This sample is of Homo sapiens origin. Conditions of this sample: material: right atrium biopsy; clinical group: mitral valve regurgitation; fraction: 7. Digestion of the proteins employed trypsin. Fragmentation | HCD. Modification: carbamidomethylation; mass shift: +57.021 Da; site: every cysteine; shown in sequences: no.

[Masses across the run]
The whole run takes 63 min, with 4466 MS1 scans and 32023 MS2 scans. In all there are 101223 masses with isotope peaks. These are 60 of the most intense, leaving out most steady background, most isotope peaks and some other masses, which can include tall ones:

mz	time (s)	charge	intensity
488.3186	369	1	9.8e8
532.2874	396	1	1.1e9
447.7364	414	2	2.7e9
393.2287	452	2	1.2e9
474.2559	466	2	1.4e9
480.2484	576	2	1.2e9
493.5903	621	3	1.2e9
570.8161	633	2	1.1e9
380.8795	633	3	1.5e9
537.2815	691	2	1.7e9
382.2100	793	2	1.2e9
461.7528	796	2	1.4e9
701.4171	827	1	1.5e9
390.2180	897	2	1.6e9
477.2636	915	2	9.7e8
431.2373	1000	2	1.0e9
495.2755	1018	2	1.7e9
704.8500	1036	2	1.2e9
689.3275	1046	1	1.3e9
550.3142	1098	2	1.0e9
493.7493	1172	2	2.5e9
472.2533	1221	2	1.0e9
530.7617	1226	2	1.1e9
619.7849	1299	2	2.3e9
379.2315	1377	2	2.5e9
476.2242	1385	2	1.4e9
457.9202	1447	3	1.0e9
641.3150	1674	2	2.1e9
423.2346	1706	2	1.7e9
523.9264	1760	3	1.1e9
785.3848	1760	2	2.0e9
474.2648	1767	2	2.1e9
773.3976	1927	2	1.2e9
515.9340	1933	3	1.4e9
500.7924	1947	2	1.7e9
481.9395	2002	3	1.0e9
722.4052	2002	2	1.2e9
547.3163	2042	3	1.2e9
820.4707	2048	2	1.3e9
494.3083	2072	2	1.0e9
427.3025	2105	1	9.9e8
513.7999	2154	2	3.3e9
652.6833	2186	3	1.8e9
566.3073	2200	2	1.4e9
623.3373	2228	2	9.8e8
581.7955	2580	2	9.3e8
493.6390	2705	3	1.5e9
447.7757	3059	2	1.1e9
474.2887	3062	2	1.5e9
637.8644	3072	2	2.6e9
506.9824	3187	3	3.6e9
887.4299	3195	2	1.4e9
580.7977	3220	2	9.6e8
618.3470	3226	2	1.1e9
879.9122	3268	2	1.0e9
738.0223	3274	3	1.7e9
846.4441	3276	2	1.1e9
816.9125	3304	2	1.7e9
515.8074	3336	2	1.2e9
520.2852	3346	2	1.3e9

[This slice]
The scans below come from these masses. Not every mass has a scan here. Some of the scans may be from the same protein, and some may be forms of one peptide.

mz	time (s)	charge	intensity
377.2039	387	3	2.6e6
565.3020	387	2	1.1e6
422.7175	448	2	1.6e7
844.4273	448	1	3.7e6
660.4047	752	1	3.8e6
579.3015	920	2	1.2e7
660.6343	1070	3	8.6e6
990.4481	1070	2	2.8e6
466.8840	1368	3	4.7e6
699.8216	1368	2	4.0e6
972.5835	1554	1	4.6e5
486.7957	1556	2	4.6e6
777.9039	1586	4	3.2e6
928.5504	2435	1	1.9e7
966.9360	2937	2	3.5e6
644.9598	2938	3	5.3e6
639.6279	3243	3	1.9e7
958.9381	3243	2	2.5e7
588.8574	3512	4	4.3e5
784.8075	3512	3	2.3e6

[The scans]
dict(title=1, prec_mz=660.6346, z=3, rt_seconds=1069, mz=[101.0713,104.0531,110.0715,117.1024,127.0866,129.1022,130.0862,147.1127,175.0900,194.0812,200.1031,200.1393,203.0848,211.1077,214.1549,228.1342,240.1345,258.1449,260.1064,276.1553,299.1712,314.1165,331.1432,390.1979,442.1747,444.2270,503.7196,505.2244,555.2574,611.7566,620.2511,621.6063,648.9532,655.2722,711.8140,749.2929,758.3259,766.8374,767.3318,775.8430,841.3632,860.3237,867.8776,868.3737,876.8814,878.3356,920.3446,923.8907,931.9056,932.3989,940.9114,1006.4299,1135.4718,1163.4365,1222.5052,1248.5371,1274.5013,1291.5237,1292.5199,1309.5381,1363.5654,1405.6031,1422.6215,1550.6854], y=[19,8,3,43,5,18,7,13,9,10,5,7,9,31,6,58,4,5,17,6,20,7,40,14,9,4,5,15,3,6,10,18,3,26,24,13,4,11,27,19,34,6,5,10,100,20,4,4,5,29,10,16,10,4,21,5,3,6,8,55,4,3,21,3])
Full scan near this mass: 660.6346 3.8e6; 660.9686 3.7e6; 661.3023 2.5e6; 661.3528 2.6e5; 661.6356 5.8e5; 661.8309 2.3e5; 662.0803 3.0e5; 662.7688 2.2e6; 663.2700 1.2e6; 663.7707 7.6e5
Peak labels: 147.1127 y1, 276.1553 y2, 390.1979 y3, 505.2244 y4, 620.2511 y5, 749.2929 y6, 878.3356 y7, 1006.4299 y8, 503.7196 y8(2+), 1135.4718 y9, 1222.5052 y10, 611.7566 y10(2+), 1309.5381 y11, 655.2722 y11(2+), 1422.6215 y12, 711.8140 y12(2+), 1550.6854 y13, 775.8430 y13(2+), 841.3632 y14(2+), 876.8814 y15(2+), 940.9114 y16(2+), 228.1342 b2, 299.1712 b3, 129.1022 y1-18, 130.0862 y1-17, 258.1449 y2-18, 860.3237 y7-18, 1291.5237 y11-18, 1292.5199 y11-17, 1405.6031 y12-17, 766.8374 y13-18(2+), 767.3318 y13-17(2+), 867.8776 y15-18(2+), 868.3737 y15-17(2+), 931.9056 y16-18(2+), 932.3989 y16-17(2+), 211.1077 b2-17, 200.1393 a2, 175.0900 int. AM-28, 200.1031 int. QA, 203.0848 int. AM, 260.1064 int. MQ, 331.1432 int. QAM, 444.2270 int. AMQI, 101.0713 imm. Q, 104.0531 imm. M
Candidate peptides:
#1 VQAMQISSEKEEDDNEK 99%
Protein: Protein CDV3 homolog (CDV3, Q9UKY7)

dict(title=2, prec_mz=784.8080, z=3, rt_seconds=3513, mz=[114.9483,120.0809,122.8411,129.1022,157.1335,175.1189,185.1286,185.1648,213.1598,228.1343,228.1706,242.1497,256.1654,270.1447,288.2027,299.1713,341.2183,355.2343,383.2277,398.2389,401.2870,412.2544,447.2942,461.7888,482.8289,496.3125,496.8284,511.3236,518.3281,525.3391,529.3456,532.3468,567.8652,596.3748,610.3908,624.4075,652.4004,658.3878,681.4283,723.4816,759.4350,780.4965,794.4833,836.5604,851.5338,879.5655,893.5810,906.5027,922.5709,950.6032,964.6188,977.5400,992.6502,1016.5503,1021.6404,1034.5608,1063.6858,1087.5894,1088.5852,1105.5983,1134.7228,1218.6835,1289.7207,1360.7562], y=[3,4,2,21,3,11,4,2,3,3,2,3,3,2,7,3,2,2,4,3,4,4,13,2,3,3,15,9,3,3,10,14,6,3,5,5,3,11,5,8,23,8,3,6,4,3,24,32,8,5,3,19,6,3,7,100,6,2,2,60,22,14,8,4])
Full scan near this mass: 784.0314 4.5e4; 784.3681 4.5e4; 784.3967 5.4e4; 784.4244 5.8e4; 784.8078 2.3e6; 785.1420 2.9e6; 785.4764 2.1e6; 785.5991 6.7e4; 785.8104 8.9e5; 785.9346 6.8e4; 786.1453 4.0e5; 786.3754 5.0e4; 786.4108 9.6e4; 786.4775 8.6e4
Peak labels: 175.1189 y1, 288.2027 y2, 401.2870 y3, 529.3456 y4, 658.3878 y5, 759.4350 y6, 906.5027 y7, 977.5400 y8, 1034.5608 y9, 1105.5983 y10, 1218.6835 y11, 1289.7207 y12, 1360.7562 y13, 213.1598 b2, 610.3908 b6, 723.4816 b7, 836.5604 b8, 893.5810 b9, 447.2942 b9(2+), 992.6502 b10, 496.8284 b10(2+), 1063.6858 b11, 532.3468 b11(2+), 1134.7228 b12, 567.8652 b12(2+), 624.4075 b13(2+), 1016.5503 y9-18, 1087.5894 y10-18, 185.1648 a2, 157.1335 int. AI-28, 185.1286 int. AI, 228.1343 int. GVA, 228.1706 int. VK, 242.1497 int. QI, 256.1654 int. AAI, 270.1447 int. PTA, 299.1713 int. GVAA, 341.2183 int. IGVA, 355.2343 int. QIL, 383.2277 int. PTAI, 398.2389 int. KPTA, 496.3125 int. PTAII, 120.0809 imm. F, 1088.5852 y10-18 M+1
Candidate peptides:
#1 LVKPTAIIGVAAIAGAFTEQILR 99%
Protein: NADP-dependent malic enzyme, mitochondrial (ME3, Q16798)

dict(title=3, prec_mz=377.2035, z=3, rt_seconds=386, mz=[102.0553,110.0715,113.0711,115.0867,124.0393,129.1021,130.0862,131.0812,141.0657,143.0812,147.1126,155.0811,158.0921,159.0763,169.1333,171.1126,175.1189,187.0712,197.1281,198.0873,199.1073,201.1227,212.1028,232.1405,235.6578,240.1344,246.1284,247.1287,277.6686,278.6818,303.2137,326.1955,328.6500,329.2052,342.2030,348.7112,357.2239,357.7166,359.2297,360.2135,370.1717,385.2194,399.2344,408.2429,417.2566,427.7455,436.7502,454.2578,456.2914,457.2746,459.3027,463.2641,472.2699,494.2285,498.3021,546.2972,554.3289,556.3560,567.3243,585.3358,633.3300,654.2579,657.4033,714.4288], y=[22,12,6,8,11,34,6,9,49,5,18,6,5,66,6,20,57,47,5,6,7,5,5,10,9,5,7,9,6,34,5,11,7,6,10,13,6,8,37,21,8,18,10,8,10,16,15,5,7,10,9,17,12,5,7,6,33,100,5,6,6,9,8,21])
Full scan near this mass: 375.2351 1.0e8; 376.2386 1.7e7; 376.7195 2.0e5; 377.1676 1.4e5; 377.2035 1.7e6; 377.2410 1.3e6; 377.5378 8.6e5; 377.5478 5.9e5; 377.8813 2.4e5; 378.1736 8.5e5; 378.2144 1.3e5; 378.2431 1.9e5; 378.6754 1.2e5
Peak labels: 175.1189 y1, 232.1405 y2, 459.3027 y4, 556.3560 y5, 278.6818 y5(2+), 657.4033 y6, 329.2052 y6(2+), 714.4288 y7, 357.7166 y7(2+), 408.2429 y8(2+), 436.7502 y9(2+), 472.2699 y10(2+), 187.0712 b2, 158.0921 y1-17, 348.7112 y7-18(2+), 399.2344 y8-18(2+), 427.7455 y9-18(2+), 463.2641 y10-18(2+), 159.0763 a2, 169.1333 int. PV-28, 171.1126 int. TP-28, 197.1281 int. PV, 199.1073 int. TP, 102.0553 imm. E
Candidate peptides:
#1 GEAGTGTPVKGR 99%
Protein: 5-oxoprolinase (OPLAH, O14841)

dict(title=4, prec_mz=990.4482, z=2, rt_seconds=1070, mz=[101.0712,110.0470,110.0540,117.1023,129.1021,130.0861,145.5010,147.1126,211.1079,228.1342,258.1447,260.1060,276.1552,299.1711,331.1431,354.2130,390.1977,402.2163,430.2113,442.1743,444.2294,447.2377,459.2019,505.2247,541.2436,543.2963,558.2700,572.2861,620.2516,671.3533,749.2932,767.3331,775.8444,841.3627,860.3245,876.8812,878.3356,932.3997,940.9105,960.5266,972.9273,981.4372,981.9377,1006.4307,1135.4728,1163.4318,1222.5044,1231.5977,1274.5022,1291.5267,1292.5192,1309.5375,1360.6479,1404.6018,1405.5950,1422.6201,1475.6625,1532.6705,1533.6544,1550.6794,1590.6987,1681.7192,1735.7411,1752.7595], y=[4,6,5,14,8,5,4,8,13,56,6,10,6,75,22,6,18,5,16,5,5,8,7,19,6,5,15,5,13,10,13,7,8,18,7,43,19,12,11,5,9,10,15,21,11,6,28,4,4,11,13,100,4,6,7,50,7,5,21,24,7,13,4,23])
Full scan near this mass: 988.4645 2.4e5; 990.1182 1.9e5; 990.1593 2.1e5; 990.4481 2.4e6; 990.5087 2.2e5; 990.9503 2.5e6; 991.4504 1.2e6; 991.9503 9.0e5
Same neutral mass as scan 1, at another charge and at about the same time. Shared peaks include scan 1's y10, y11, y12, y13, y13(2+), y14(2+), y15(2+) and y16(2+).
Peak labels: 147.1126 y1, 276.1552 y2, 390.1977 y3, 505.2247 y4, 620.2516 y5, 749.2932 y6, 878.3356 y7, 1006.4307 y8, 1135.4728 y9, 1222.5044 y10, 1309.5375 y11, 1422.6201 y12, 1550.6794 y13, 775.8444 y13(2+), 1681.7192 y14, 841.3627 y14(2+), 1752.7595 y15, 876.8812 y15(2+), 940.9105 y16(2+), 228.1342 b2, 299.1711 b3, 430.2113 b4, 558.2700 b5, 671.3533 b6, 1231.5977 b11, 1360.6479 b12, 1475.6625 b13, 1590.6987 b14, 129.1021 y1-18, 130.0861 y1-17, 258.1447 y2-18, 860.3245 y7-18, 1291.5267 y11-18, 1292.5192 y11-17, 1404.6018 y12-18, 1405.5950 y12-17, 1532.6705 y13-18, 1533.6544 y13-17, 767.3331 y13-17(2+), 1735.7411 y15-17, 932.3997 y16-17(2+), 211.1079 b2-17, 541.2436 b5-17, 402.2163 a4, 981.4372 prec-18(2+), 981.9377 prec-17(2+), 260.1060 int. MQ, 331.1431 int. QAM, 444.2294 int. AMQI, 459.2019 int. QAMQ, 101.0712 imm. Q
Candidate peptides:
#1 VQAMQISSEKEEDDNEK 99%
Protein: Protein CDV3 homolog (CDV3, Q9UKY7)

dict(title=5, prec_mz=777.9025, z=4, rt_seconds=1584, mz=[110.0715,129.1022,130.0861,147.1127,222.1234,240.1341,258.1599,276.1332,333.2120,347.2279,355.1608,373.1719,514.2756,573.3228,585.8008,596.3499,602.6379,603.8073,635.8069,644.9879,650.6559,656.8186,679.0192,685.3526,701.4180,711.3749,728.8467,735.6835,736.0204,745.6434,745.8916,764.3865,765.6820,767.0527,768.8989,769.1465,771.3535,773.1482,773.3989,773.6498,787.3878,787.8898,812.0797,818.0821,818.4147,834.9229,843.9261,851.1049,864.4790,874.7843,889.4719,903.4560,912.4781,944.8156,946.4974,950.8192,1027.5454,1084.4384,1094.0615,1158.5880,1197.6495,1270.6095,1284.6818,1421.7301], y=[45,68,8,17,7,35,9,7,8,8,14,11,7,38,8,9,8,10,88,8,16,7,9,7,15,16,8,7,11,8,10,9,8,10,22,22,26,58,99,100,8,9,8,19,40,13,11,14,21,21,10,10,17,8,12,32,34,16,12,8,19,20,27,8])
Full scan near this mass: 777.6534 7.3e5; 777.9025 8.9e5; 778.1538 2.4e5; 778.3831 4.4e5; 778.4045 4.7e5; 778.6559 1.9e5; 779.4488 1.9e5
Peak labels: 147.1127 y1, 347.2279 y3, 573.3228 y5, 701.4180 y6, 864.4790 y7, 1027.5454 y8, 514.2756 y8(2+), 1197.6495 y10, 1284.6818 y11, 1421.7301 y12, 711.3749 y12(2+), 889.4719 y16(2+), 946.4974 y17(2+), 1094.0615 y20(2+), 818.0821 y22(3+), 851.1049 y23(3+), 874.7843 y24(3+), 950.8192 y26(3+), 373.1719 b3, 787.3878 b15(2+), 843.9261 b16(2+), 129.1022 y1-18, 130.0861 y1-17, 240.1341 b2-18, 355.1608 b3-18, 656.8186 b12-18(2+), 728.8467 b14-18(2+), 834.9229 b16-18(2+), 773.1482 prec-18(4+), 773.3989 prec-17(4+), 110.0715 imm. H, 773.6498 prec-17(4+) M+1, 787.8898 b15(2+) M+1, 818.4147 y22(3+) M+1
Candidate peptides:
#1 EKDLAVHQTGHNSGVIHSGIYYKPESLK as its M+1 isotope 98%
Protein: L-2-hydroxyglutarate dehydrogenase, mitochondrial (L2HGDH, Q9H9P8)

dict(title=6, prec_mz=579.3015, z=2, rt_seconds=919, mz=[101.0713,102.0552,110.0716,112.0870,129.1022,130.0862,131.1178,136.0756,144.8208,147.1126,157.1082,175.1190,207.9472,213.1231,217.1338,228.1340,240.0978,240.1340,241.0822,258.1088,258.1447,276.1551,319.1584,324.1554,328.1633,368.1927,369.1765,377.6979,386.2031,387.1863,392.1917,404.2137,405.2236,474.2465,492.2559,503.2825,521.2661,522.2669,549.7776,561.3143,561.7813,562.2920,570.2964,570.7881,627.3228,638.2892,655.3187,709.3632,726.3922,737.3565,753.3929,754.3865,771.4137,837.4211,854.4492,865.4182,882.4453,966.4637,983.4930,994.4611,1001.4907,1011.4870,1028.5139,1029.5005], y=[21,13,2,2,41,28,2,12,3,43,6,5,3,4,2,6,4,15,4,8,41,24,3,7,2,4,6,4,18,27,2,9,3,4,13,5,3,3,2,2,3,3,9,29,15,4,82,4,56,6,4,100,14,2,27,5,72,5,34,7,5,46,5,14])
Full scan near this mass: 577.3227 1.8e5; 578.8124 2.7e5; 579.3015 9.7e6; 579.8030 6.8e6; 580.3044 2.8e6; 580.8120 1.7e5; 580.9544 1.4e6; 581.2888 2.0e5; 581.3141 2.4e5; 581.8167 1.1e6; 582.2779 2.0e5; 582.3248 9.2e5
Peak labels: 147.1126 y1, 276.1551 y2, 404.2137 y3, 503.2825 y4, 1001.4907 y8, 405.2236 b3, 492.2559 b4, 655.3187 b5, 328.1633 b5(2+), 754.3865 b6, 377.6979 b6(2+), 882.4453 b7, 1011.4870 b8, 129.1022 y1-18, 130.0862 y1-17, 258.1447 y2-18, 386.2031 y3-18, 387.1863 y3-17, 474.2465 b4-18, 638.2892 b5-17, 319.1584 b5-18(2+), 737.3565 b6-17, 865.4182 b7-17, 994.4611 b8-17, 627.3228 a5, 726.3922 a6, 854.4492 a7, 983.4930 a8, 570.2964 prec-18(2+), 570.7881 prec-17(2+), 228.1340 int. VQ, 240.0978 int. QE-18, 258.1088 int. QE, 101.0713 imm. Q, 102.0552 imm. E, 112.0870 imm. R-17, 136.0756 imm. Y
Candidate peptides:
#1 RFTSYVQEK 99%
Protein: Ceramide transfer protein (CERT1, Q9Y5P4)

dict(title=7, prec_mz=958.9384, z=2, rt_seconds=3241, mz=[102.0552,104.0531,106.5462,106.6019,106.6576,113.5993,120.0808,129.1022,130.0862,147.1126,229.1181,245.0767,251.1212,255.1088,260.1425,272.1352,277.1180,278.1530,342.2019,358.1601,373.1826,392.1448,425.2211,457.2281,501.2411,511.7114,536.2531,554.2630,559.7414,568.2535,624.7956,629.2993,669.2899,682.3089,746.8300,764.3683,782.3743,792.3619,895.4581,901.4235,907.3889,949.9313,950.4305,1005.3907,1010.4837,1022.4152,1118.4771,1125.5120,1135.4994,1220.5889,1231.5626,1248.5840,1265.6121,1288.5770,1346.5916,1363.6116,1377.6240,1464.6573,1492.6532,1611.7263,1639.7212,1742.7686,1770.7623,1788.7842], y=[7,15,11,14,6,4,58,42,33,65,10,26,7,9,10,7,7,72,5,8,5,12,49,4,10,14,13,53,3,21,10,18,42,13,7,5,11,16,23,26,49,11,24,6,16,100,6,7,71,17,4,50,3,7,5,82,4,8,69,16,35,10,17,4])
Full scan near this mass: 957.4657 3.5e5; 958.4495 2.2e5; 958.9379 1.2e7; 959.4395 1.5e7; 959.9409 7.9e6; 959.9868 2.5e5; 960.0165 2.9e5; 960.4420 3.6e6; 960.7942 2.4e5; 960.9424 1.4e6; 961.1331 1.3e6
Peak labels: 147.1126 y1, 278.1530 y2, 425.2211 y3, 554.2630 y4, 669.2899 y5, 782.3743 y6, 895.4581 y7, 1010.4837 y8, 1125.5120 y9, 1288.5770 y10, 901.4235 y14(2+), 272.1352 b2, 373.1826 b3, 501.2411 b4, 629.2993 b5, 792.3619 b6, 907.3889 b7, 1022.4152 b8, 511.7114 b8(2+), 1135.4994 b9, 568.2535 b9(2+), 1248.5840 b10, 624.7956 b10(2+), 1363.6116 b11, 682.3089 b11(2+), 1492.6532 b12, 746.8300 b12(2+), 1639.7212 b13, 1770.7623 b14, 129.1022 y1-18, 130.0862 y1-17, 260.1425 y2-18, 536.2531 y4-18, 764.3683 y6-18, 255.1088 b2-17, 1005.3907 b8-17, 1118.4771 b9-17, 559.7414 b9-17(2+), 1231.5626 b10-17, 1346.5916 b11-17, 1220.5889 a10, 1464.6573 a12, 1611.7263 a13, 1742.7686 a14, 949.9313 prec-18(2+), 950.4305 prec-17(2+), 229.1181 int. DL, 245.0767 int. DE, 277.1180 int. EF, 342.2019 int. DLI, 358.1601 int. IDE, 392.1448 int. DEF, 457.2281 int. DDLI, 102.0552 imm. E, 104.0531 imm. M, 120.0808 imm. F
Candidate peptides:
#1 DRTQQYDDLIDEFMK 99%
Protein: NAD-dependent malic enzyme, mitochondrial (ME2, P23368)

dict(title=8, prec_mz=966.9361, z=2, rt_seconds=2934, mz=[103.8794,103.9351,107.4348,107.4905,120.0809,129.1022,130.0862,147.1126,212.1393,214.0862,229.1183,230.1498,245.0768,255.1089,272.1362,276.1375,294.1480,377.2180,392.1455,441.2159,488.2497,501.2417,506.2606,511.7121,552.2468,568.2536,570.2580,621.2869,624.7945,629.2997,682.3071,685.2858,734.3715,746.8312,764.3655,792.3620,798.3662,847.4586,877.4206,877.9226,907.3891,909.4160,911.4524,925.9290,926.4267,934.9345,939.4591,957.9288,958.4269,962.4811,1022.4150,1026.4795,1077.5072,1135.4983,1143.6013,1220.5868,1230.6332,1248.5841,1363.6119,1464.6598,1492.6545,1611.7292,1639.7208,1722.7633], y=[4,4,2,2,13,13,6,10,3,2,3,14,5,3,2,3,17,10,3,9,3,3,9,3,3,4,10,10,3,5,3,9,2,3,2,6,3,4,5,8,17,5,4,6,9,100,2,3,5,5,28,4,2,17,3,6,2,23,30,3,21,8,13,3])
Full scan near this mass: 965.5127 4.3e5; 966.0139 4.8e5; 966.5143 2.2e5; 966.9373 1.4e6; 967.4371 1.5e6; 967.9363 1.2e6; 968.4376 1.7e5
Relative to scan 7, the neutral mass is about 16.00 Da heavier. Recurring here: scan 7's b10, b10(2+), b11, b11(2+), b12, b12(2+), b13 and y1. Moved by the same mass: that scan's y2 to 294.1480, y3 to 441.2159, y4 to 570.2580, y5 to 685.2858, y6 to 798.3662.
Peak labels: 147.1126 y1, 294.1480 y2, 441.2159 y3, 570.2580 y4, 685.2858 y5, 798.3662 y6, 911.4524 y7, 1026.4795 y8, 909.4160 y14(2+), 272.1362 b2, 501.2417 b4, 629.2997 b5, 792.3620 b6, 907.3891 b7, 1022.4150 b8, 511.7121 b8(2+), 1135.4983 b9, 568.2536 b9(2+), 1248.5841 b10, 624.7945 b10(2+), 1363.6119 b11, 682.3071 b11(2+), 1492.6545 b12, 746.8312 b12(2+), 1639.7208 b13, 129.1022 y1-18, 130.0862 y1-17, 230.1498 y2-64, 276.1375 y2-18, 377.2180 y3-64, 506.2606 y4-64, 552.2468 y4-18, 621.2869 y5-64, 734.3715 y6-64, 847.4586 y7-64, 962.4811 y8-64, 1077.5072 y9-64, 877.4206 y14-64(2+), 255.1089 b2-17, 1722.7633 b14-64, 764.3655 a6, 1220.5868 a10, 1464.6598 a12, 1611.7292 a13, 934.9345 prec-64(2+), 957.9288 prec-18(2+), 958.4269 prec-17(2+), 229.1183 int. DL, 245.0768 int. DE, 392.1455 int. DEF, 120.0809 imm. F, 877.9226 y14-64(2+) M+1
Candidate peptides:
#1 DRTQQYDDLIDEFM[+15.9949]K 99%
Protein: NAD-dependent malic enzyme, mitochondrial (ME2, P23368)

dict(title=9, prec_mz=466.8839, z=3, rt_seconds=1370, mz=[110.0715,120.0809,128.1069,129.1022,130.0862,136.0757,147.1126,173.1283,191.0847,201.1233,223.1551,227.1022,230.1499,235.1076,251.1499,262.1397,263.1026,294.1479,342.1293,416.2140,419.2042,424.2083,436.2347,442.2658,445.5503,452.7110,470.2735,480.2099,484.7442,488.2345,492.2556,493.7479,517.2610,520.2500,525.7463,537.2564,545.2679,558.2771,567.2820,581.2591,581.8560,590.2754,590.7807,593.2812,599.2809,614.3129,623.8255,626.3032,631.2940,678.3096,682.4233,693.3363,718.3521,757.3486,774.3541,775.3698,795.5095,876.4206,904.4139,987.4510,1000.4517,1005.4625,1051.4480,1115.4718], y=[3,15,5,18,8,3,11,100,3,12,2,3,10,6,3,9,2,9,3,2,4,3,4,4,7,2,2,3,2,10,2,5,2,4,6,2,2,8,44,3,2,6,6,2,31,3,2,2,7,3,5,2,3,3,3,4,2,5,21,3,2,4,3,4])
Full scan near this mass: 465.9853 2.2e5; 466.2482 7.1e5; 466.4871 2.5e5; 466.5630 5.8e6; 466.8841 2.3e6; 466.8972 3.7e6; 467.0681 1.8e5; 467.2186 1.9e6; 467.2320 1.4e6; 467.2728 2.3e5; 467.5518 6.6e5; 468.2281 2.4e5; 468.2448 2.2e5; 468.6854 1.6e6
Peak labels: 147.1126 y1, 262.1397 y2, 488.2345 y4, 590.7807 y9(2+), 626.3032 y10(2+), 129.1022 y1-18, 130.0862 y1-17, 191.0847 a2, 445.5503 prec-64(3+), 120.0809 imm. F, 136.0757 imm. Y
Candidate peptides:
#1 M[+15.9949]AFRYPEPEDK 90%
Protein: NAD-dependent malic enzyme, mitochondrial (ME2, P23368)

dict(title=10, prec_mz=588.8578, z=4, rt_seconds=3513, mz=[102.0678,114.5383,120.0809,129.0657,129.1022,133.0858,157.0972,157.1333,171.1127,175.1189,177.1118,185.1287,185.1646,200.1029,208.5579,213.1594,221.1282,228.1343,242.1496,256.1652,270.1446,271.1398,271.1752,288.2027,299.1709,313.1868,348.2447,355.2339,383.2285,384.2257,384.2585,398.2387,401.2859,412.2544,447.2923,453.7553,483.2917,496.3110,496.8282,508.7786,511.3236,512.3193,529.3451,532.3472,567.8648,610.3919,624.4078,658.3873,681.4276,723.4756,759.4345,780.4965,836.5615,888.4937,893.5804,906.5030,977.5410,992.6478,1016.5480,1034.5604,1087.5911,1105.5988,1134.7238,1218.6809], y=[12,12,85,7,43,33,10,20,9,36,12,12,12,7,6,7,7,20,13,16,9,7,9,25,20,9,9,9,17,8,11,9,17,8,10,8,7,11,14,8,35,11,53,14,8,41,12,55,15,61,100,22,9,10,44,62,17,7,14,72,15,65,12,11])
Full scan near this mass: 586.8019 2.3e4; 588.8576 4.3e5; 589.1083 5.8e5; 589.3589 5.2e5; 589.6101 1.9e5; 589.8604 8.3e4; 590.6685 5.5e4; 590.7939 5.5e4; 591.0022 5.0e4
The same neutral mass as scan 2, in a different charge state and at about the same time. The peaks in common include that scan's y4, y5, y6, y7, y8, y9, y10 and y11.
Peak labels: 175.1189 y1, 288.2027 y2, 401.2859 y3, 529.3451 y4, 658.3873 y5, 759.4345 y6, 906.5030 y7, 453.7553 y7(2+), 977.5410 y8, 1034.5604 y9, 1105.5988 y10, 1218.6809 y11, 213.1594 b2, 610.3919 b6, 723.4756 b7, 836.5615 b8, 893.5804 b9, 447.2923 b9(2+), 992.6478 b10, 496.8282 b10(2+), 532.3472 b11(2+), 1134.7238 b12, 567.8648 b12(2+), 624.4078 b13(2+), 271.1752 y2-17, 384.2585 y3-17, 512.3193 y4-17, 888.4937 y7-18, 1016.5480 y9-18, 508.7786 y9-18(2+), 1087.5911 y10-18, 185.1646 a2, 129.0657 int. AG, 129.1022 int. GV-28, 157.0972 int. GV, 157.1333 int. AI-28, 171.1127 int. IG, 185.1287 int. AI, 200.1029 int. AGA, 228.1343 int. GVA, 242.1496 int. QI, 256.1652 int. AAI, 270.1446 int. PTA, 299.1709 int. GVAA, 313.1868 int. AIAG, 355.2339 int. QIL, 383.2285 int. PTAI, 398.2387 int. KPTA, 496.3110 int. PTAII, 120.0809 imm. F
Candidate peptides:
#1 LVKPTAIIGVAAIAGAFTEQILR 99%
Protein: NADP-dependent malic enzyme, mitochondrial (ME3, Q16798)

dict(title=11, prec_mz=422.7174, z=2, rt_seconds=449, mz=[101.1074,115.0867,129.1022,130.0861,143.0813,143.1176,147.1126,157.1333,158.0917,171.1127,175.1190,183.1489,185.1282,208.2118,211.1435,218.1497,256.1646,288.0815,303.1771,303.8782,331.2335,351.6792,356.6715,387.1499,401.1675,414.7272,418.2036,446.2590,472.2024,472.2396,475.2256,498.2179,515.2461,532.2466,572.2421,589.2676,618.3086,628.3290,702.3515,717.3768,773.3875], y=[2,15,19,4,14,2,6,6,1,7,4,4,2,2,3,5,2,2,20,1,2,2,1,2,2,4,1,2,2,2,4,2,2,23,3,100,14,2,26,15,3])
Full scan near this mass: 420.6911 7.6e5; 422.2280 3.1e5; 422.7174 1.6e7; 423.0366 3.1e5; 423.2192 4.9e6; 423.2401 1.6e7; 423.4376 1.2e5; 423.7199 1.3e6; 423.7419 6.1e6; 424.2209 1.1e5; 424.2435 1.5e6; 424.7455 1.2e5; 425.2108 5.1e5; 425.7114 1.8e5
Peak labels: 175.1190 y1, 303.1771 y3, 418.2036 y4, 475.2256 y5, 532.2466 y6, 589.2676 y7, 702.3515 y8, 351.6792 y8(2+), 773.3875 y9, 143.0813 b2, 256.1646 b3, 158.0917 y1-17, 572.2421 y7-17, 115.0867 a2, 143.1176 int. LG-28, 157.1333 int. AL-28, 171.1127 int. LG, 185.1282 int. AL
Candidate peptides:
#1 AALGGGDGAR 99%
Protein: Transmembrane protein 119 (TMEM119, Q4V9L6)

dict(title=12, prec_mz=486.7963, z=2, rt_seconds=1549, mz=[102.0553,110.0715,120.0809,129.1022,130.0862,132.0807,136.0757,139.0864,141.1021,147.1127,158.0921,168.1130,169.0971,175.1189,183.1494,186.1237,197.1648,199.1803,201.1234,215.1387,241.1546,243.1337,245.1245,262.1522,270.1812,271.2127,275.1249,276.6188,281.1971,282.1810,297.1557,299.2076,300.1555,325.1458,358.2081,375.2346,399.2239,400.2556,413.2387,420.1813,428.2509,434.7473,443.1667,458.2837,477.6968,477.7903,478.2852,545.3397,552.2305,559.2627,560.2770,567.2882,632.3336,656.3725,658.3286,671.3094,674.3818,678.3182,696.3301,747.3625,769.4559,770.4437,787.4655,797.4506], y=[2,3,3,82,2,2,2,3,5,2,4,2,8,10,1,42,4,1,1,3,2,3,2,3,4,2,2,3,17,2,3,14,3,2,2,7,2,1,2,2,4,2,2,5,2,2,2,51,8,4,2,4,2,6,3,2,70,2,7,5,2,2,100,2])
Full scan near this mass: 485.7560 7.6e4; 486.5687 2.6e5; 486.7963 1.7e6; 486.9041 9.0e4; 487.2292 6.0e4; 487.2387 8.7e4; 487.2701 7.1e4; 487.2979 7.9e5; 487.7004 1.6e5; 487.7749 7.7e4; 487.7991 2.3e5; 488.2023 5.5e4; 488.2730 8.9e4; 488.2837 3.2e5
Peak labels: 175.1189 y1, 262.1522 y2, 375.2346 y3, 545.3397 y5, 674.3818 y6, 787.4655 y7, 458.2837 y8(2+), 186.1237 b2, 299.2076 b3, 428.2509 b4, 158.0921 y1-17, 245.1245 y2-17, 358.2081 y3-17, 656.3725 y6-18, 769.4559 y7-18, 770.4437 y7-17, 168.1130 b2-18, 169.0971 b2-17, 281.1971 b3-18, 282.1810 b3-17, 271.2127 a3, 400.2556 a4, 477.7903 prec-18(2+), 478.2852 prec-17(2+), 201.1234 int. LS, 215.1387 int. LE-28, 243.1337 int. LE, 300.1555 int. LEG, 413.2387 int. LEGL, 102.0553 imm. E
Candidate peptides:
#1 GKLEGLLSR 99%
Protein: 5-oxoprolinase (OPLAH, O14841)

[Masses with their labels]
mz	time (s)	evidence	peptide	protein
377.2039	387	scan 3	GEAGTGTPVKGR	OPLAH
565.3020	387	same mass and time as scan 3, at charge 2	GEAGTGTPVKGR	OPLAH
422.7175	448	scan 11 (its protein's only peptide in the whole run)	AALGGGDGAR	TMEM119 (rests on one peptide)
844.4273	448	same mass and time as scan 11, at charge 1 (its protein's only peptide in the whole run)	AALGGGDGAR	TMEM119 (rests on one peptide)
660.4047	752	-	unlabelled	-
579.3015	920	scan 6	RFTSYVQEK	CERT1
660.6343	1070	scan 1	VQAMQISSEKEEDDNEK	CDV3
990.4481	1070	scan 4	VQAMQISSEKEEDDNEK	CDV3
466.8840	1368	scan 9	M[+15.9949]AFRYPEPEDK	ME2
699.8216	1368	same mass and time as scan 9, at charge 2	M[+15.9949]AFRYPEPEDK	ME2
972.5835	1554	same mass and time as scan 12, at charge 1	GKLEGLLSR	OPLAH
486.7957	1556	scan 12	GKLEGLLSR	OPLAH
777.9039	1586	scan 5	EKDLAVHQTGHNSGVIHSGIYYKPESLK as its M+1 isotope	L2HGDH
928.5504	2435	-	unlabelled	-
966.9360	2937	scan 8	DRTQQYDDLIDEFM[+15.9949]K	ME2
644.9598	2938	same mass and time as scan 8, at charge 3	DRTQQYDDLIDEFM[+15.9949]K	ME2
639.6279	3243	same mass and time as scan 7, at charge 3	DRTQQYDDLIDEFMK	ME2
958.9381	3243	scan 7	DRTQQYDDLIDEFMK	ME2
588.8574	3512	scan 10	LVKPTAIIGVAAIAGAFTEQILR	ME3
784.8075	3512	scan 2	LVKPTAIIGVAAIAGAFTEQILR	ME3

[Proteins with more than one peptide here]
- Scans 3 and 12: 2 peptides of 5-oxoprolinase (OPLAH, O14841). These scans cover residues 145-156 and 174-182 of its 1288 residues.
- Scans 7, 8 and 9: 2 peptides of NAD-dependent malic enzyme, mitochondrial (ME2, P23368). These scans cover residues 226-240 and 539-549 of its 584 residues.